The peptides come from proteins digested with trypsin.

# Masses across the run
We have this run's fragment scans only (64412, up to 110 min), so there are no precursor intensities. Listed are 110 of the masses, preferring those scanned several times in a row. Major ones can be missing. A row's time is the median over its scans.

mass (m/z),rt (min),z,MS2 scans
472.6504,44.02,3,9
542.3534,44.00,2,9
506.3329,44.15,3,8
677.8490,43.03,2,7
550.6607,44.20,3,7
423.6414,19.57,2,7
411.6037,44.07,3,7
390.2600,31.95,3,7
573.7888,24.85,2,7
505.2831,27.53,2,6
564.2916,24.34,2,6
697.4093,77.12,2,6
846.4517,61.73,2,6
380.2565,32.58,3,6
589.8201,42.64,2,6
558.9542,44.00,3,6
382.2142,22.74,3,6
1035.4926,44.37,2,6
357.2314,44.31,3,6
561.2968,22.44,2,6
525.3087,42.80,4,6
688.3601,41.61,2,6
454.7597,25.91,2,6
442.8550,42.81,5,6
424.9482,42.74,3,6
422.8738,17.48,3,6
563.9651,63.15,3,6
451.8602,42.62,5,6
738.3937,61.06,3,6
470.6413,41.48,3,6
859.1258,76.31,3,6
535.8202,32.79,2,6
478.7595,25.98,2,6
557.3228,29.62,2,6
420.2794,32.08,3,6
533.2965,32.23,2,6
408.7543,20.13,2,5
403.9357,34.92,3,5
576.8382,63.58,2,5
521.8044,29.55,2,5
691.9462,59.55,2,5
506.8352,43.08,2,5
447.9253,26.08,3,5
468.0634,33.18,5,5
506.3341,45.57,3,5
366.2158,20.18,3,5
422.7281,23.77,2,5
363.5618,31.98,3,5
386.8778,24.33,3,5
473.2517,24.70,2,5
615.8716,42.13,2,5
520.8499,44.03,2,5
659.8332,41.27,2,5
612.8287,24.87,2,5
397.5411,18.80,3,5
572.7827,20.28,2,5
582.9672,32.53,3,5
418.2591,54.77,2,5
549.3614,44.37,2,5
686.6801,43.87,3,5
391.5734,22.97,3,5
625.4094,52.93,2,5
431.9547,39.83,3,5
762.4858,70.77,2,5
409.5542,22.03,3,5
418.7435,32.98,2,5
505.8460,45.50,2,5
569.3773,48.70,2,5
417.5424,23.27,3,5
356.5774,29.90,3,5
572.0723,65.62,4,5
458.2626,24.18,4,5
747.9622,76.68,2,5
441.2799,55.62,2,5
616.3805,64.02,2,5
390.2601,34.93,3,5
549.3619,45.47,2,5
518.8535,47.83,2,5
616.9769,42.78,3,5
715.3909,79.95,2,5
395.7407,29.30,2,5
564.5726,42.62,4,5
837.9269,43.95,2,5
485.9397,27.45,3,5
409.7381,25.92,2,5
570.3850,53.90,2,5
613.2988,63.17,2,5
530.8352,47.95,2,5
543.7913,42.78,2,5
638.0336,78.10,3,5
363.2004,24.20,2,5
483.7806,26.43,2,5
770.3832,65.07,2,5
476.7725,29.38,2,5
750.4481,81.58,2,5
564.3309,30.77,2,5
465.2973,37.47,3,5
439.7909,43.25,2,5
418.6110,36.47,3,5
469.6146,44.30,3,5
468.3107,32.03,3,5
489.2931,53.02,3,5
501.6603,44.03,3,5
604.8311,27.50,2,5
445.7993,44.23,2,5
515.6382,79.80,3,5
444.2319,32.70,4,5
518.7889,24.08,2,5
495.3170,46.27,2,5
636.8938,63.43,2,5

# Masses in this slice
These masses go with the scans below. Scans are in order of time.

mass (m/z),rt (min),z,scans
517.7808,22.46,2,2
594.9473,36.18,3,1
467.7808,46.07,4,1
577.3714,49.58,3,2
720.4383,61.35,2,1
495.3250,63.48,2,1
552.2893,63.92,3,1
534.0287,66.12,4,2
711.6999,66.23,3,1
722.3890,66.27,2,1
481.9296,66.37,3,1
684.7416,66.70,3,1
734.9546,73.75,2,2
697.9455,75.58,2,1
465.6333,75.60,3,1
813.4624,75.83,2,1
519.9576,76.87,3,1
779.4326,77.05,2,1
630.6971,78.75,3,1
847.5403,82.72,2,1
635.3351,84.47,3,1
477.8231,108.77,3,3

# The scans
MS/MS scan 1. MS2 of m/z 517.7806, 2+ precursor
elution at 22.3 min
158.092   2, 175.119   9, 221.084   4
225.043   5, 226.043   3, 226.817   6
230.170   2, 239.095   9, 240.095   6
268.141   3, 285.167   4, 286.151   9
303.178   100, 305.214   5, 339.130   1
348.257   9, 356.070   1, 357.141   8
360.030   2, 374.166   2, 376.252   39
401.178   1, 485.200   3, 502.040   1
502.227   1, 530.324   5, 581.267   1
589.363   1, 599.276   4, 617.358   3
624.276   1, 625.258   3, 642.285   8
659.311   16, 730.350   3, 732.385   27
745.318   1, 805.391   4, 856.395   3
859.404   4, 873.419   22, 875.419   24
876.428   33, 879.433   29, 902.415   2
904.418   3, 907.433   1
Interpretation: [+304.2071]-APGSDQR
Certainty: 0.95
Labelled peaks: [(158.092, "y1-17"), (175.119, "y1"), (285.167, "y2-18"), (286.151, "y2-17"), (303.178, "y2"), (305.214, "whole tag"), (348.257, "a1"), (357.141, "int PGSD"), (376.252, "b1"), (401.178, "y3-17"), (485.200, "int PGSDQ"), (530.324, "b3"), (589.363, "a4"), (617.358, "b4"), (642.285, "y6-17"), (659.311, "y6"), (732.385, "b5")]

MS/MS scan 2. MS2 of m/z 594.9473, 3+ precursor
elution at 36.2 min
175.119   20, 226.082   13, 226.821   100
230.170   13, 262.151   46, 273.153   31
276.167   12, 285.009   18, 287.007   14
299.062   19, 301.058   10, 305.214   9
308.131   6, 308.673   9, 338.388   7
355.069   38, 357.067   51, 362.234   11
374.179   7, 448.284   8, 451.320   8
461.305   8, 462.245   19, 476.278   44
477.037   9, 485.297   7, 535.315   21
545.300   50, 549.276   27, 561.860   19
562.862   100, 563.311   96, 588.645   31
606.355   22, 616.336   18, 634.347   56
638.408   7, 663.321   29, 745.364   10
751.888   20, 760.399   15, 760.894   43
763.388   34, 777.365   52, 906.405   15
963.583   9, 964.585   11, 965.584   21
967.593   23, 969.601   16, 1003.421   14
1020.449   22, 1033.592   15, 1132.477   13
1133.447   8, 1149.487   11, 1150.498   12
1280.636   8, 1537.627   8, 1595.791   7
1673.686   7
Interpretation: [+304.2071]-GNSAENENNSWTR
Certainty: 0.99
Labelled peaks: [(175.119, "y1"), (276.167, "y2"), (305.214, "whole tag"), (362.234, "b1"), (448.284, "a2"), (462.245, "y3"), (476.278, "b2"), (535.315, "a3"), (545.300, "b3-18"), (549.276, "y4"), (563.311, "b3"), (606.355, "a4"), (616.336, "b4-18"), (634.347, "b4"), (663.321, "y5"), (763.388, "b5"), (777.365, "y6"), (906.405, "y7"), (1003.421, "y8-17"), (1020.449, "y8"), (1149.487, "y9"), (1150.498, "y9 M+1")]

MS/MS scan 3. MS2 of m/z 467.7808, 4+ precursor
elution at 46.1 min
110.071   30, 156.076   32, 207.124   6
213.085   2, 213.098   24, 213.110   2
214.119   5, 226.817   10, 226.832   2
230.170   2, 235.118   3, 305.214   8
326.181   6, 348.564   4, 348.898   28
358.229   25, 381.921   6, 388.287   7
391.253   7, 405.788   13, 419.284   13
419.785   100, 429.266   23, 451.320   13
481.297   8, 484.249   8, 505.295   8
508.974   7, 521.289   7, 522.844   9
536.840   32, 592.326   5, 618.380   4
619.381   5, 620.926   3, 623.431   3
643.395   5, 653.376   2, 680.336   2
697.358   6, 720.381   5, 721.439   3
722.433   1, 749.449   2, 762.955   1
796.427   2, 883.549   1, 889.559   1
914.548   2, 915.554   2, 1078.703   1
Interpretation: [+304.2071]-TK[+304.2071]PHVNVGTIGH
Certainty: 0.99
Labelled peaks: [(110.071, "imm H"), (156.076, "y1"), (207.124, "int PH-28"), (213.098, "y2"), (214.119, "y4^2"), (235.118, "int PH"), (305.214, "whole tag"), (326.181, "y3"), (358.229, "b4^3"), (391.253, "b5^3"), (419.785, "b2^2"), (429.266, "b6^3"), (481.297, "b8^3"), (484.249, "y5"), (536.840, "b4^2"), (643.395, "b6^2"), (680.336, "y7-17"), (697.358, "y7"), (721.439, "b8^2"), (762.955, "b9-18^2"), (796.427, "y8")]

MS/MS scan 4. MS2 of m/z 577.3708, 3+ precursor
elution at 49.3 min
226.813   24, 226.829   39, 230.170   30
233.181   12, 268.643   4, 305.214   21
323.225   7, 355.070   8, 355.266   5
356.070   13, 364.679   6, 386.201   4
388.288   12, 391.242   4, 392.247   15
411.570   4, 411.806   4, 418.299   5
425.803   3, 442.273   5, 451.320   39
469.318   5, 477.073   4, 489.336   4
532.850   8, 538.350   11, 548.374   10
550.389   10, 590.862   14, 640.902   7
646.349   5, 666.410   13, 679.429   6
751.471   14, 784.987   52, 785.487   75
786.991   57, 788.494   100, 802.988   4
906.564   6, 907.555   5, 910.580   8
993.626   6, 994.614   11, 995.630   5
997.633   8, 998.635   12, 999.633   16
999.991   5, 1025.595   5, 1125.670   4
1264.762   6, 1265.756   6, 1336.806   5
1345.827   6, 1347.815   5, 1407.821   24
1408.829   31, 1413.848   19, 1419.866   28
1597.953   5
Interpretation: [+304.2071]-SK[+304.2071]LNEVK[+304.2071]
Certainty: 0.90
Labelled peaks: [(305.214, "whole tag"), (392.247, "b1"), (451.320, "y1"), (469.318, "b3^2"), (550.389, "y2"), (590.862, "b5^2"), (679.429, "y3"), (906.564, "y5")]

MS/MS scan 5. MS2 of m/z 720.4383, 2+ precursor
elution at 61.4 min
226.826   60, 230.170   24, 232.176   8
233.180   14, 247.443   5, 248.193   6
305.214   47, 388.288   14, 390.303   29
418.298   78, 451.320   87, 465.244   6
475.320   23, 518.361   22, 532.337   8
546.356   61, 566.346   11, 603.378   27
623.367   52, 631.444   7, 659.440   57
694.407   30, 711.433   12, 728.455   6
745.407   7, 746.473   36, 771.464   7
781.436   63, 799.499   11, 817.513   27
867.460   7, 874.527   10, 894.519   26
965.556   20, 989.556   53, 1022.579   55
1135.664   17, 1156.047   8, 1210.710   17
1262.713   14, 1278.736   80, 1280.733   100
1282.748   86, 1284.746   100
Interpretation: [+304.2071]-LGALSAGDK[+304.2071]
Certainty: 0.99
Labelled peaks: [(305.214, "whole tag"), (390.303, "a1"), (418.298, "b1"), (451.320, "y1"), (475.320, "b2"), (518.361, "a3"), (546.356, "b3"), (566.346, "y2"), (623.367, "y3"), (631.444, "a4"), (659.440, "b4"), (694.407, "y4"), (711.433, "parent-18^2"), (728.455, "b5-18"), (746.473, "b5"), (781.436, "y5"), (799.499, "b6-18"), (817.513, "b6"), (874.527, "b7"), (894.519, "y6"), (965.556, "y7"), (989.556, "b8"), (1022.579, "y8")]

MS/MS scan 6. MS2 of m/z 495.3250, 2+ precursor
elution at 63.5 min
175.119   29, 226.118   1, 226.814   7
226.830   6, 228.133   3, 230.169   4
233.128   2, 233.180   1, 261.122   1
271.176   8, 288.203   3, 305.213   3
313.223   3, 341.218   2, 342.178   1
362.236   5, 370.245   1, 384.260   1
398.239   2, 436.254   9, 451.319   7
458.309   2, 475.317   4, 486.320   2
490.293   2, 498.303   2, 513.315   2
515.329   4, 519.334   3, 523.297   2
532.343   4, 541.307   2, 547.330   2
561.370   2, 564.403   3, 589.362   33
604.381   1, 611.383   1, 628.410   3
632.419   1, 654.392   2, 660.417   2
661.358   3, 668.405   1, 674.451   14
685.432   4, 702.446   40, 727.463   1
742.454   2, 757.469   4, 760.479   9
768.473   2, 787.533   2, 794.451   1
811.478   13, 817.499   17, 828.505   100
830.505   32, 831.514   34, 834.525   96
Interpretation: [+304.2071]-GLGGLIR
Certainty: 0.90
Labelled peaks: [(175.119, "y1"), (228.133, "int LGG"), (271.176, "y2-17"), (288.203, "y2"), (305.213, "whole tag"), (341.218, "int LGGL"), (362.236, "b1"), (384.260, "y3-17"), (458.309, "y4"), (475.317, "b2"), (486.320, "parent-18^2"), (498.303, "y5-17"), (515.329, "y5"), (532.343, "b3"), (561.370, "a4"), (589.362, "b4"), (611.383, "y6-17"), (628.410, "y6"), (674.451, "a5"), (702.446, "b5")]

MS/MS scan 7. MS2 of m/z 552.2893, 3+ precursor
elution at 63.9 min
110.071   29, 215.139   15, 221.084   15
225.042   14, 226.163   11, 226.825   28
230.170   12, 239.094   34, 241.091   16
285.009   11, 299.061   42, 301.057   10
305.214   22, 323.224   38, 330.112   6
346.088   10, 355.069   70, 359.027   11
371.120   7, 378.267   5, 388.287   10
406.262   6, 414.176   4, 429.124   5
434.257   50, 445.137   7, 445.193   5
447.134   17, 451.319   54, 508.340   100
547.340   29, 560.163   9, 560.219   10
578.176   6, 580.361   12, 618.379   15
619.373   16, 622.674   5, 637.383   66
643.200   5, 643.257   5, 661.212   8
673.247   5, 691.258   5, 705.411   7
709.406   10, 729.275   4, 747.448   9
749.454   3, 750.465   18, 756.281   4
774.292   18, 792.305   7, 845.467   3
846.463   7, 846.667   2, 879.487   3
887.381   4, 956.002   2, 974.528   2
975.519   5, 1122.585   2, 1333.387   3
Interpretation: LTDDDMTIIEGK[+304.2071]
Certainty: 0.99
Labelled peaks: [(215.139, "b2"), (226.163, "y1^2"), (305.214, "whole tag"), (346.088, "int DDD"), (445.193, "b4"), (447.134, "int TDDD"), (451.319, "y1"), (508.340, "y2"), (560.219, "b5"), (619.373, "y3-18"), (637.383, "y3"), (673.247, "b6-18"), (691.258, "b6"), (750.465, "y4"), (774.292, "b7-18"), (792.305, "b7"), (887.381, "b8-18")]

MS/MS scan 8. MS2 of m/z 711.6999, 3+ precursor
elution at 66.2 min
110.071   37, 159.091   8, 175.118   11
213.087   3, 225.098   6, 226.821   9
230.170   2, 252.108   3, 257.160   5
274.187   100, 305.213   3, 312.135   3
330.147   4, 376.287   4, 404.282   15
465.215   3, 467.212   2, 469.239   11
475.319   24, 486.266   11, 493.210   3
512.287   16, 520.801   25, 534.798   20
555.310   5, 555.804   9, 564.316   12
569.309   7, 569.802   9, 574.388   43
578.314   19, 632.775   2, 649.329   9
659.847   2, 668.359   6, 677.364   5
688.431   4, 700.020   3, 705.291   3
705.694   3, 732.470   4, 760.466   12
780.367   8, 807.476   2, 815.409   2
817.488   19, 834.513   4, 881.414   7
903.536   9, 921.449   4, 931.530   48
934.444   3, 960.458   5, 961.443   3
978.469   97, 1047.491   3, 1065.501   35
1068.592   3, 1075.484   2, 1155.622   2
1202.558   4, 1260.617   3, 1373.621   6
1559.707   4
Interpretation: [+304.2071]-VAVWGNHSPTMYPDVR
Certainty: 0.99
Labelled peaks: [(110.071, "imm H"), (159.091, "imm W"), (175.118, "y1"), (213.087, "int PD"), (225.098, "int HS"), (252.108, "int NH"), (257.160, "y2-17"), (274.187, "y2"), (305.213, "whole tag"), (312.135, "int PTM-18"), (330.147, "int PTM"), (376.287, "a1"), (404.282, "b1"), (469.239, "y4-17"), (475.319, "b2"), (486.266, "y4"), (493.210, "int PTMY"), (534.798, "b7^2"), (569.309, "b8-18^2"), (569.802, "b8-17^2"), (574.388, "b3"), (578.314, "b8^2"), (649.329, "y5"), (668.359, "b10-18^2"), (677.364, "b10^2"), (705.291, "int PTMYPD"), (705.694, "parent-18^3"), (732.470, "a4"), (760.466, "b4"), (780.367, "y6"), (815.409, "b12-18^2"), (817.488, "b5"), (881.414, "y7"), (903.536, "a6"), (921.449, "b14-18^2"), (931.530, "b6"), (960.458, "y8-18"), (961.443, "y8-17"), (978.469, "y8"), (1047.491, "y9-18"), (1065.501, "y9"), (1068.592, "b7"), (1155.622, "b8"), (1202.558, "y10"), (1373.621, "y12"), (1559.707, "y13")]

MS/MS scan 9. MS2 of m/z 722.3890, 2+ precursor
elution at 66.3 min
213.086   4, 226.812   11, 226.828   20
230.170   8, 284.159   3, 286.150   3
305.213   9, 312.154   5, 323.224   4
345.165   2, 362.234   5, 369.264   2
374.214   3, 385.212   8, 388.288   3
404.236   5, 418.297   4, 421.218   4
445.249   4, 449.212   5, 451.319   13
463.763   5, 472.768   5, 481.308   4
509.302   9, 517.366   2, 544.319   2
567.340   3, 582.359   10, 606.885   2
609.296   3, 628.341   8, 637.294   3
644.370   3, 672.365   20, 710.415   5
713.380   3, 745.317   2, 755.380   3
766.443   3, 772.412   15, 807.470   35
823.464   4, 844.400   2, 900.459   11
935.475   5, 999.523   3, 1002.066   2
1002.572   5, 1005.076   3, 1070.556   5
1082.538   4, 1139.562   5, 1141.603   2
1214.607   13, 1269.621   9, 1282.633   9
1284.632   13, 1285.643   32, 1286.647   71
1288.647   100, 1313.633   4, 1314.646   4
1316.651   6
Interpretation: [+304.2071]-GFYPMVAAQR
Certainty: 0.99
Labelled peaks: [(286.150, "y2-17"), (305.213, "whole tag"), (362.234, "b1"), (374.214, "y3"), (445.249, "y4"), (481.308, "a2"), (509.302, "b2"), (544.319, "y5"), (644.370, "a3"), (672.365, "b3"), (713.380, "parent-18^2"), (755.380, "y7-17"), (772.412, "y7"), (900.459, "b5"), (935.475, "y8"), (999.523, "b6"), (1070.556, "b7"), (1082.538, "y9"), (1141.603, "b8")]

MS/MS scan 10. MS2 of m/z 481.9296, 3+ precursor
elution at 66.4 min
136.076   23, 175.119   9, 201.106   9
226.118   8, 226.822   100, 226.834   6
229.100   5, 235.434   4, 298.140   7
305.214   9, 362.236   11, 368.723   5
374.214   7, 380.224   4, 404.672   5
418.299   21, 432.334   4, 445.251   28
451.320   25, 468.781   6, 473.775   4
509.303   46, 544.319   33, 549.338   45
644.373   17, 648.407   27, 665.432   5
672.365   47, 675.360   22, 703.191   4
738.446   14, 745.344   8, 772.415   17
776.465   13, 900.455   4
The same neutral mass as scan 9, in a different charge state and at about the same time. Shared peaks include scan 9's b1, b2, b3, b5, y3, y4, y5 and y7.
Interpretation: [+304.2071]-GFYPMVAAQR
Certainty: 0.99
Labelled peaks: [(136.076, "imm Y"), (175.119, "y1"), (201.106, "int PM-28"), (229.100, "int PM"), (305.214, "whole tag"), (362.236, "b1"), (374.214, "y3"), (445.251, "y4"), (509.303, "b2"), (544.319, "y5"), (644.373, "a3"), (672.365, "b3"), (675.360, "y6"), (772.415, "y7"), (900.455, "b5")]

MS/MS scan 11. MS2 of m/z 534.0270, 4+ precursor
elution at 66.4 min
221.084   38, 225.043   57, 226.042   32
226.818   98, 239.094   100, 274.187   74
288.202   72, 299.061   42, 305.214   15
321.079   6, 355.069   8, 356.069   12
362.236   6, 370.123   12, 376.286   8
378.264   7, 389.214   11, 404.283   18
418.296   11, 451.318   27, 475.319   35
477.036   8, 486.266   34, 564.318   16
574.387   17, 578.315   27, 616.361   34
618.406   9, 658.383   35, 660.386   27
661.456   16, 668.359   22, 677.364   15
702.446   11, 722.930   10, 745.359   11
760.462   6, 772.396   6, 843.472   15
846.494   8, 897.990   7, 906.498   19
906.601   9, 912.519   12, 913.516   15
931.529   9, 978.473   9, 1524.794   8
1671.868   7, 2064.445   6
Same neutral mass as scan 8, in a different charge state and at about the same time. Shared peaks include scan 8's b3, b4, b6, b8^2, b10^2, y2, y4 and y8.
Interpretation: [+304.2071]-VAVWGNHSPTMYPDVR
Certainty: 0.99
Labelled peaks: [(274.187, "y2"), (305.214, "whole tag"), (376.286, "a1"), (389.214, "y3"), (404.283, "b1"), (475.319, "b2"), (486.266, "y4"), (574.387, "b3"), (578.315, "b8^2"), (668.359, "b10-18^2"), (677.364, "b10^2"), (760.462, "b4"), (913.516, "b6-18"), (931.529, "b6"), (978.473, "y8")]

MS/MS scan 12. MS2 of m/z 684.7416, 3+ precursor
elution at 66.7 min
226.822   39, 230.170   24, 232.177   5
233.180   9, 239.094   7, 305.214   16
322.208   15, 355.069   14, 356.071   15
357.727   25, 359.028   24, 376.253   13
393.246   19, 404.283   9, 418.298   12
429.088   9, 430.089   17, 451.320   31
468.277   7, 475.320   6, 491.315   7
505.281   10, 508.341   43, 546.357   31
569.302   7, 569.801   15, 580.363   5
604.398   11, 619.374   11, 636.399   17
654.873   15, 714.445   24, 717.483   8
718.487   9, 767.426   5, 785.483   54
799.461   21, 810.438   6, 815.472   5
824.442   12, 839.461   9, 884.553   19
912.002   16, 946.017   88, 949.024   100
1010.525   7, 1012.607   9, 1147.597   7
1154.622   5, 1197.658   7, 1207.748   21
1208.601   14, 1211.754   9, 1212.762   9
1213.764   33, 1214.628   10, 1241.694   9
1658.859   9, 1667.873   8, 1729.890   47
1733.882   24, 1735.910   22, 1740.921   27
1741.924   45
Interpretation: [+304.2071]-IGAPAAVQIQYQGK[+304.2071]
Certainty: 0.99
Labelled peaks: [(305.214, "whole tag"), (418.298, "b1"), (451.320, "y1"), (475.320, "b2"), (491.315, "y2-17"), (508.341, "y2"), (546.357, "b3"), (619.374, "y3-17"), (636.399, "y3"), (714.445, "b5"), (785.483, "b6"), (799.461, "y4"), (884.553, "b7"), (1012.607, "b8")]

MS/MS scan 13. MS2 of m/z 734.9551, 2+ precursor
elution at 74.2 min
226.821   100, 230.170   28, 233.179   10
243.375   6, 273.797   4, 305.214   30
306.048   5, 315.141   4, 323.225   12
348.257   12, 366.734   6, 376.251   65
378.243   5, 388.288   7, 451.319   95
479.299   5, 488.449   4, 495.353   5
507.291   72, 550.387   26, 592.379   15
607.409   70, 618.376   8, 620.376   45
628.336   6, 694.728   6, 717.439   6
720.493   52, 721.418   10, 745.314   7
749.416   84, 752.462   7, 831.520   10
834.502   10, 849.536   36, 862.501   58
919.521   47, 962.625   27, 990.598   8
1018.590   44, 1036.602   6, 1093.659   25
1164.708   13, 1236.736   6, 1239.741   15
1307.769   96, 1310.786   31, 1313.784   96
Interpretation: [+304.2071]-AMIELGVK[+304.2071]
Certainty: 0.99
Labelled peaks: [(305.214, "whole tag"), (348.257, "a1"), (376.251, "b1"), (451.319, "y1"), (479.299, "a2"), (507.291, "b2"), (550.387, "y2"), (592.379, "a3"), (607.409, "y3"), (620.376, "b3"), (720.493, "y4"), (721.418, "a4"), (749.416, "b4"), (831.520, "y5-18"), (834.502, "a5"), (849.536, "y5"), (862.501, "b5"), (919.521, "b6"), (962.625, "y6"), (990.598, "a7"), (1018.590, "b7"), (1093.659, "y7")]

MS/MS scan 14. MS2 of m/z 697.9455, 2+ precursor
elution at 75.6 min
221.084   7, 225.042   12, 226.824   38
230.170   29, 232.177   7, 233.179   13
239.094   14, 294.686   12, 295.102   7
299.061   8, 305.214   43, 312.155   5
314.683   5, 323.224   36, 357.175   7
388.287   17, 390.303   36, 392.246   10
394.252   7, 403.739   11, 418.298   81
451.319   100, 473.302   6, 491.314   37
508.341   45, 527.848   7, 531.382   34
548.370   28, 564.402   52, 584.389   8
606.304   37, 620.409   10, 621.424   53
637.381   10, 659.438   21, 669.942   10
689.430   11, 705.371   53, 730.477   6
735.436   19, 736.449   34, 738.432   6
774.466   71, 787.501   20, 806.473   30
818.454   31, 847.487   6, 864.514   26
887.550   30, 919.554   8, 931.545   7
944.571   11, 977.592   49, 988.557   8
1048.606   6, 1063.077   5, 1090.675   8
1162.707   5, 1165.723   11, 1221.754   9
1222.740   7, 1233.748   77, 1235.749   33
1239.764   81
Interpretation: [+304.2071]-ILQDLGK[+304.2071]
Certainty: 0.99
Labelled peaks: [(305.214, "whole tag"), (357.175, "int LQD"), (390.303, "a1"), (418.298, "b1"), (451.319, "y1"), (491.314, "y2-17"), (508.341, "y2"), (531.382, "b2"), (621.424, "y3"), (659.438, "b3"), (689.430, "parent-17^2"), (736.449, "y4"), (774.466, "b4"), (847.487, "y5-17"), (864.514, "y5"), (887.550, "b5"), (944.571, "b6"), (977.592, "y6")]

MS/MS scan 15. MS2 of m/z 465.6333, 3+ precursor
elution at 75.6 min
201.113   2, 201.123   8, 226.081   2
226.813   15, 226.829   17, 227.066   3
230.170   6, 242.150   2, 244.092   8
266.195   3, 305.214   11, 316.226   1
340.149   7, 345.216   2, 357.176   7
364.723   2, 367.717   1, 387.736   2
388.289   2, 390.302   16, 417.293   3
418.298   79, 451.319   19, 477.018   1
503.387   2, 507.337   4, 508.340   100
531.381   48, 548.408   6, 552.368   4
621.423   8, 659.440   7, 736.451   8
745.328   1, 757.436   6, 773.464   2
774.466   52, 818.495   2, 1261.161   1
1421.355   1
Same neutral mass as scan 14, at another charge and at about the same time. Shared peaks include scan 14's b1, b2, b3, b4, y1, y2, y3 and y4.
Interpretation: [+304.2071]-ILQDLGK[+304.2071]
Certainty: 0.99
Labelled peaks: [(242.150, "int LQ"), (244.092, "int QD"), (305.214, "whole tag"), (357.176, "int LQD"), (390.302, "a1"), (418.298, "b1"), (451.319, "y1"), (503.387, "a2"), (508.340, "y2"), (531.381, "b2"), (621.423, "y3"), (659.440, "b3"), (736.451, "y4"), (757.436, "b4-17"), (774.466, "b4")]

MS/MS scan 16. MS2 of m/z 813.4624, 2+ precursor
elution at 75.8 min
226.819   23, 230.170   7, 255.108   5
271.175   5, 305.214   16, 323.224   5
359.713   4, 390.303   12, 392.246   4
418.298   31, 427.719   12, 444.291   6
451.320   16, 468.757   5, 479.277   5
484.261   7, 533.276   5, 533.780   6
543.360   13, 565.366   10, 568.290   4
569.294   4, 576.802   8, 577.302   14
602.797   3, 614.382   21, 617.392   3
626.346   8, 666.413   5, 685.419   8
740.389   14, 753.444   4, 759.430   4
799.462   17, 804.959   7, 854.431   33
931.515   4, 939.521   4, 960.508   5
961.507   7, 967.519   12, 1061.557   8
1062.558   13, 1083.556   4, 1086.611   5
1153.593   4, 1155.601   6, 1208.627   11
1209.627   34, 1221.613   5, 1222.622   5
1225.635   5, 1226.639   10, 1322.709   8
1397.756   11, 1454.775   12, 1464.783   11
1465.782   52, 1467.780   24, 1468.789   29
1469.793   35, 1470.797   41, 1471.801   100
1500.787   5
Interpretation: [+304.2071]-LFTSNSEAAILR
Certainty: 0.99
Labelled peaks: [(271.175, "y2-17"), (305.214, "whole tag"), (390.303, "a1"), (418.298, "b1"), (543.360, "y5"), (565.366, "b2"), (666.413, "b3"), (753.444, "b4"), (759.430, "y7"), (960.508, "y9"), (1061.557, "y10"), (1083.556, "b7"), (1208.627, "y11"), (1225.635, "b9")]
Another precursor seems to contribute: [+304.2071]-SSFNNINASISSINAYK[+304.2071], 3+, precursor 813.44. Ions: y1 451.320, b2 479.277, y2 614.382, b3 626.346, y3 685.419, b4 740.389, y4 799.462, b5 854.431, b6 967.519, y7 1086.611, y11 1471.801

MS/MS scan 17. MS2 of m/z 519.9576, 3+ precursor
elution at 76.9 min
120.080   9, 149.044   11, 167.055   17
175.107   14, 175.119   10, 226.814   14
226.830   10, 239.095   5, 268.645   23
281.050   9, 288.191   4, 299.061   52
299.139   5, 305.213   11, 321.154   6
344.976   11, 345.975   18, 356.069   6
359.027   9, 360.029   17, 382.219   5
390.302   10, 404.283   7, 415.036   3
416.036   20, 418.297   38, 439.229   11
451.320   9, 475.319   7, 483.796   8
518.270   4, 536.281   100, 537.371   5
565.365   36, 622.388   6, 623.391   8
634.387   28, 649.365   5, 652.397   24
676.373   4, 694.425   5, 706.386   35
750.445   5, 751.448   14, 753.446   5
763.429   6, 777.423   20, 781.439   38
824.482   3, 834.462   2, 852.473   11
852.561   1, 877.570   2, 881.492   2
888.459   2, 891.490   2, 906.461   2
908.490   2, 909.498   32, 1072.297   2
Interpretation: [+304.2071]-LFSEAGLPTYR
Certainty: 0.99
Labelled peaks: [(120.080, "imm F"), (175.119, "y1"), (268.645, "y4^2"), (305.213, "whole tag"), (321.154, "y2-17"), (390.302, "a1"), (418.297, "b1"), (439.229, "y3"), (518.270, "y4-18"), (536.281, "y4"), (537.371, "a2"), (565.365, "b2"), (634.387, "b3-18"), (649.365, "y5"), (652.397, "b3"), (706.386, "y6"), (753.446, "a4"), (763.429, "b4-18"), (777.423, "y7"), (781.439, "b4"), (824.482, "a5"), (834.462, "b5-18"), (852.473, "b5"), (888.459, "y8-18"), (891.490, "b6-18"), (906.461, "y8"), (909.498, "b6")]

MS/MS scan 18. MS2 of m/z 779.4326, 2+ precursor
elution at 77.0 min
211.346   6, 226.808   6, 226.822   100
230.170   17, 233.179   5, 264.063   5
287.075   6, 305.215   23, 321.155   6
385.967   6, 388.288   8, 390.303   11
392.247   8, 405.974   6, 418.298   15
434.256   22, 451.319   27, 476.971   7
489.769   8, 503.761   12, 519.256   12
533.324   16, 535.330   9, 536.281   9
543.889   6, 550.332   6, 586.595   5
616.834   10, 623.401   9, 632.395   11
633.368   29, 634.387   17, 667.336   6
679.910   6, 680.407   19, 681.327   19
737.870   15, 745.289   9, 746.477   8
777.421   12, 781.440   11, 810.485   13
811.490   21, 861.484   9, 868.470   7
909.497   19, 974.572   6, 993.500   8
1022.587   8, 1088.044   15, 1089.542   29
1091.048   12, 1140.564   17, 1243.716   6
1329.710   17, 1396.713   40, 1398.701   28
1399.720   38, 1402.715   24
The same neutral mass as scan 17, in a different charge state and at about the same time. The peaks in common include that scan's b1, b4, b6, y4 and y7.
Interpretation: [+304.2071]-LFSEAGLPTYR
Certainty: 0.99
Labelled peaks: [(305.215, "whole tag"), (321.155, "y2-17"), (390.303, "a1"), (418.298, "b1"), (519.256, "y4-17"), (536.281, "y4"), (634.387, "b3-18"), (777.421, "y7"), (781.440, "b4"), (909.497, "b6"), (993.500, "y9"), (1022.587, "b7"), (1140.564, "y10")]

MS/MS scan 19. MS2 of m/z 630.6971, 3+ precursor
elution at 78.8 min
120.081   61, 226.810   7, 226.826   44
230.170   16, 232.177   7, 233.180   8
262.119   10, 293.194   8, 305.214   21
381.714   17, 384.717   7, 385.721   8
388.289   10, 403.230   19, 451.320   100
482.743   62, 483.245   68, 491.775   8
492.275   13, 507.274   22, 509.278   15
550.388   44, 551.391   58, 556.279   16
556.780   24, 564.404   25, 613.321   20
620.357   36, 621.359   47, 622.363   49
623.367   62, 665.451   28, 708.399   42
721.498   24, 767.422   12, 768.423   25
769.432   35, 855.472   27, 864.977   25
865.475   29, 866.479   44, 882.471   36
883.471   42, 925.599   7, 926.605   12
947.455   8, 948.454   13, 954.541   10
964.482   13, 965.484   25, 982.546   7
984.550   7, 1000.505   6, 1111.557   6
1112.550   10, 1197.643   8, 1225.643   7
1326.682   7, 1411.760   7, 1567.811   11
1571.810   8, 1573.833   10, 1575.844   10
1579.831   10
Interpretation: [+304.2071]-RWDSDFLTLK[+304.2071] with an M+1 precursor
Certainty: 0.99
Labelled peaks: [(120.081, "imm F"), (305.214, "whole tag"), (381.714, "b3^2"), (451.320, "y1"), (482.743, "b5^2"), (483.245, "b5^2 M+1"), (556.279, "b6^2"), (556.780, "b6^2 M+1"), (564.404, "y2"), (665.451, "y3"), (925.599, "y5"), (926.605, "y5 M+1"), (947.455, "b5-17"), (948.454, "b5-17 M+1"), (964.482, "b5"), (965.484, "b5 M+1"), (1111.557, "b6")]

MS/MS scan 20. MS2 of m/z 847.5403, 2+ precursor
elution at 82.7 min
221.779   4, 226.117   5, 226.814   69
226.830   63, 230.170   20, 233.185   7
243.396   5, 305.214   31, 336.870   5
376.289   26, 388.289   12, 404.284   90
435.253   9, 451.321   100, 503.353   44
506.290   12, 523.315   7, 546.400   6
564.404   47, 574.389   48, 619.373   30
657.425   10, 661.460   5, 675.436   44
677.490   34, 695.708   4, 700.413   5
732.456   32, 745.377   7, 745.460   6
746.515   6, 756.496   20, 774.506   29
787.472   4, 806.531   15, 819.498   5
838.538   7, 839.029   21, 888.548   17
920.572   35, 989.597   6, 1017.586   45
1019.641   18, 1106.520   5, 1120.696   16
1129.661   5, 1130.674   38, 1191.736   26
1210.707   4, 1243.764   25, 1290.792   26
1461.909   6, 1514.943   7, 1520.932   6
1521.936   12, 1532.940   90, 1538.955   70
Interpretation: [+304.2071]-VVATVNELIK[+304.2071]
Certainty: 0.99
Labelled peaks: [(305.214, "whole tag"), (376.289, "a1"), (404.284, "b1"), (451.321, "y1"), (503.353, "b2"), (546.400, "a3"), (564.404, "y2"), (574.389, "b3"), (657.425, "b4-18"), (675.436, "b4"), (677.490, "y3"), (746.515, "a5"), (756.496, "b5-18"), (774.506, "b5"), (806.531, "y4"), (838.538, "parent-18^2"), (839.029, "parent-17^2"), (888.548, "b6"), (920.572, "y5"), (989.597, "a7"), (1017.586, "b7"), (1019.641, "y6"), (1120.696, "y7"), (1130.674, "b8"), (1191.736, "y8"), (1243.764, "b9"), (1290.792, "y9")]

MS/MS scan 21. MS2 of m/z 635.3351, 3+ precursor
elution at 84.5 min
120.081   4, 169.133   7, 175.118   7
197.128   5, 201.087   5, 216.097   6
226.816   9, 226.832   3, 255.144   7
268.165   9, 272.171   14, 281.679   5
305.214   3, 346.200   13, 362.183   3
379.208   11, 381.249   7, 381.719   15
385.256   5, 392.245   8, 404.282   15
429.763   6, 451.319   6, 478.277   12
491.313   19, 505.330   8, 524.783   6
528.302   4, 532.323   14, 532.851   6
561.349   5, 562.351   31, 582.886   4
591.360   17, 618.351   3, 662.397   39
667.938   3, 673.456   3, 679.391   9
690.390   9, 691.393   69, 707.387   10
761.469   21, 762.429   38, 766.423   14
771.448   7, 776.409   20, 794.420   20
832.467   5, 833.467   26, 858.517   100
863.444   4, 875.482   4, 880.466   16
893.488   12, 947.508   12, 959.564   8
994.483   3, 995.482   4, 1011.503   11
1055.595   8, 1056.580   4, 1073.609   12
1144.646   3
Interpretation: [+304.2071]-VTSN[+0.9840]SVMNSFFIPR
Certainty: 0.98
Labelled peaks: [(120.081, "imm F"), (175.118, "y1"), (255.144, "y2-17"), (272.171, "y2"), (305.214, "whole tag"), (385.256, "y3"), (404.282, "b1"), (505.330, "b2"), (532.323, "y4"), (679.391, "y5"), (707.387, "b4"), (766.423, "y6"), (776.409, "b5-18"), (794.420, "b5"), (863.444, "y7-17"), (875.482, "b6-18"), (880.466, "y7"), (893.488, "b6"), (994.483, "y8-17"), (995.482, "y8-17 M+1"), (1011.503, "y8")]

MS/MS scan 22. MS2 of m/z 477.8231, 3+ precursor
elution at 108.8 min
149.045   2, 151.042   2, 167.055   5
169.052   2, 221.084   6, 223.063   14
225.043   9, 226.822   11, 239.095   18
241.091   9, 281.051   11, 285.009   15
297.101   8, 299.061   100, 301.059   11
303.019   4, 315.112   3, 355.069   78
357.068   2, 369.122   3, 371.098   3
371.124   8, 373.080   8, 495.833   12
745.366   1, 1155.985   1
Interpretation: no peptide assigned

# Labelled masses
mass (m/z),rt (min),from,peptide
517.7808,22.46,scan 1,[+304.2071]-APGSDQR
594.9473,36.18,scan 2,[+304.2071]-GNSAENENNSWTR
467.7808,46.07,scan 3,[+304.2071]-TK[+304.2071]PHVNVGTIGH
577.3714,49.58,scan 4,[+304.2071]-SK[+304.2071]LNEVK[+304.2071]
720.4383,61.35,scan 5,[+304.2071]-LGALSAGDK[+304.2071]
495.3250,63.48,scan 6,[+304.2071]-GLGGLIR
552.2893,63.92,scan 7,LTDDDMTIIEGK[+304.2071]
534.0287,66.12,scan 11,[+304.2071]-VAVWGNHSPTMYPDVR
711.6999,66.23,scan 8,[+304.2071]-VAVWGNHSPTMYPDVR
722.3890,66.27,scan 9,[+304.2071]-GFYPMVAAQR
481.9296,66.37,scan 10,[+304.2071]-GFYPMVAAQR
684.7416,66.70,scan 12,[+304.2071]-IGAPAAVQIQYQGK[+304.2071]
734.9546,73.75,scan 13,[+304.2071]-AMIELGVK[+304.2071]
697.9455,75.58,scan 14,[+304.2071]-ILQDLGK[+304.2071]
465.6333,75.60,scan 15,[+304.2071]-ILQDLGK[+304.2071]
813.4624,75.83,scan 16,[+304.2071]-LFTSNSEAAILR
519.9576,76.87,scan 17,[+304.2071]-LFSEAGLPTYR
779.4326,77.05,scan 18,[+304.2071]-LFSEAGLPTYR
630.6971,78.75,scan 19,[+304.2071]-RWDSDFLTLK[+304.2071] with an M+1 precursor
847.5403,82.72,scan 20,[+304.2071]-VVATVNELIK[+304.2071]
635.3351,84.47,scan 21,[+304.2071]-VTSN[+0.9840]SVMNSFFIPR
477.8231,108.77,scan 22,no label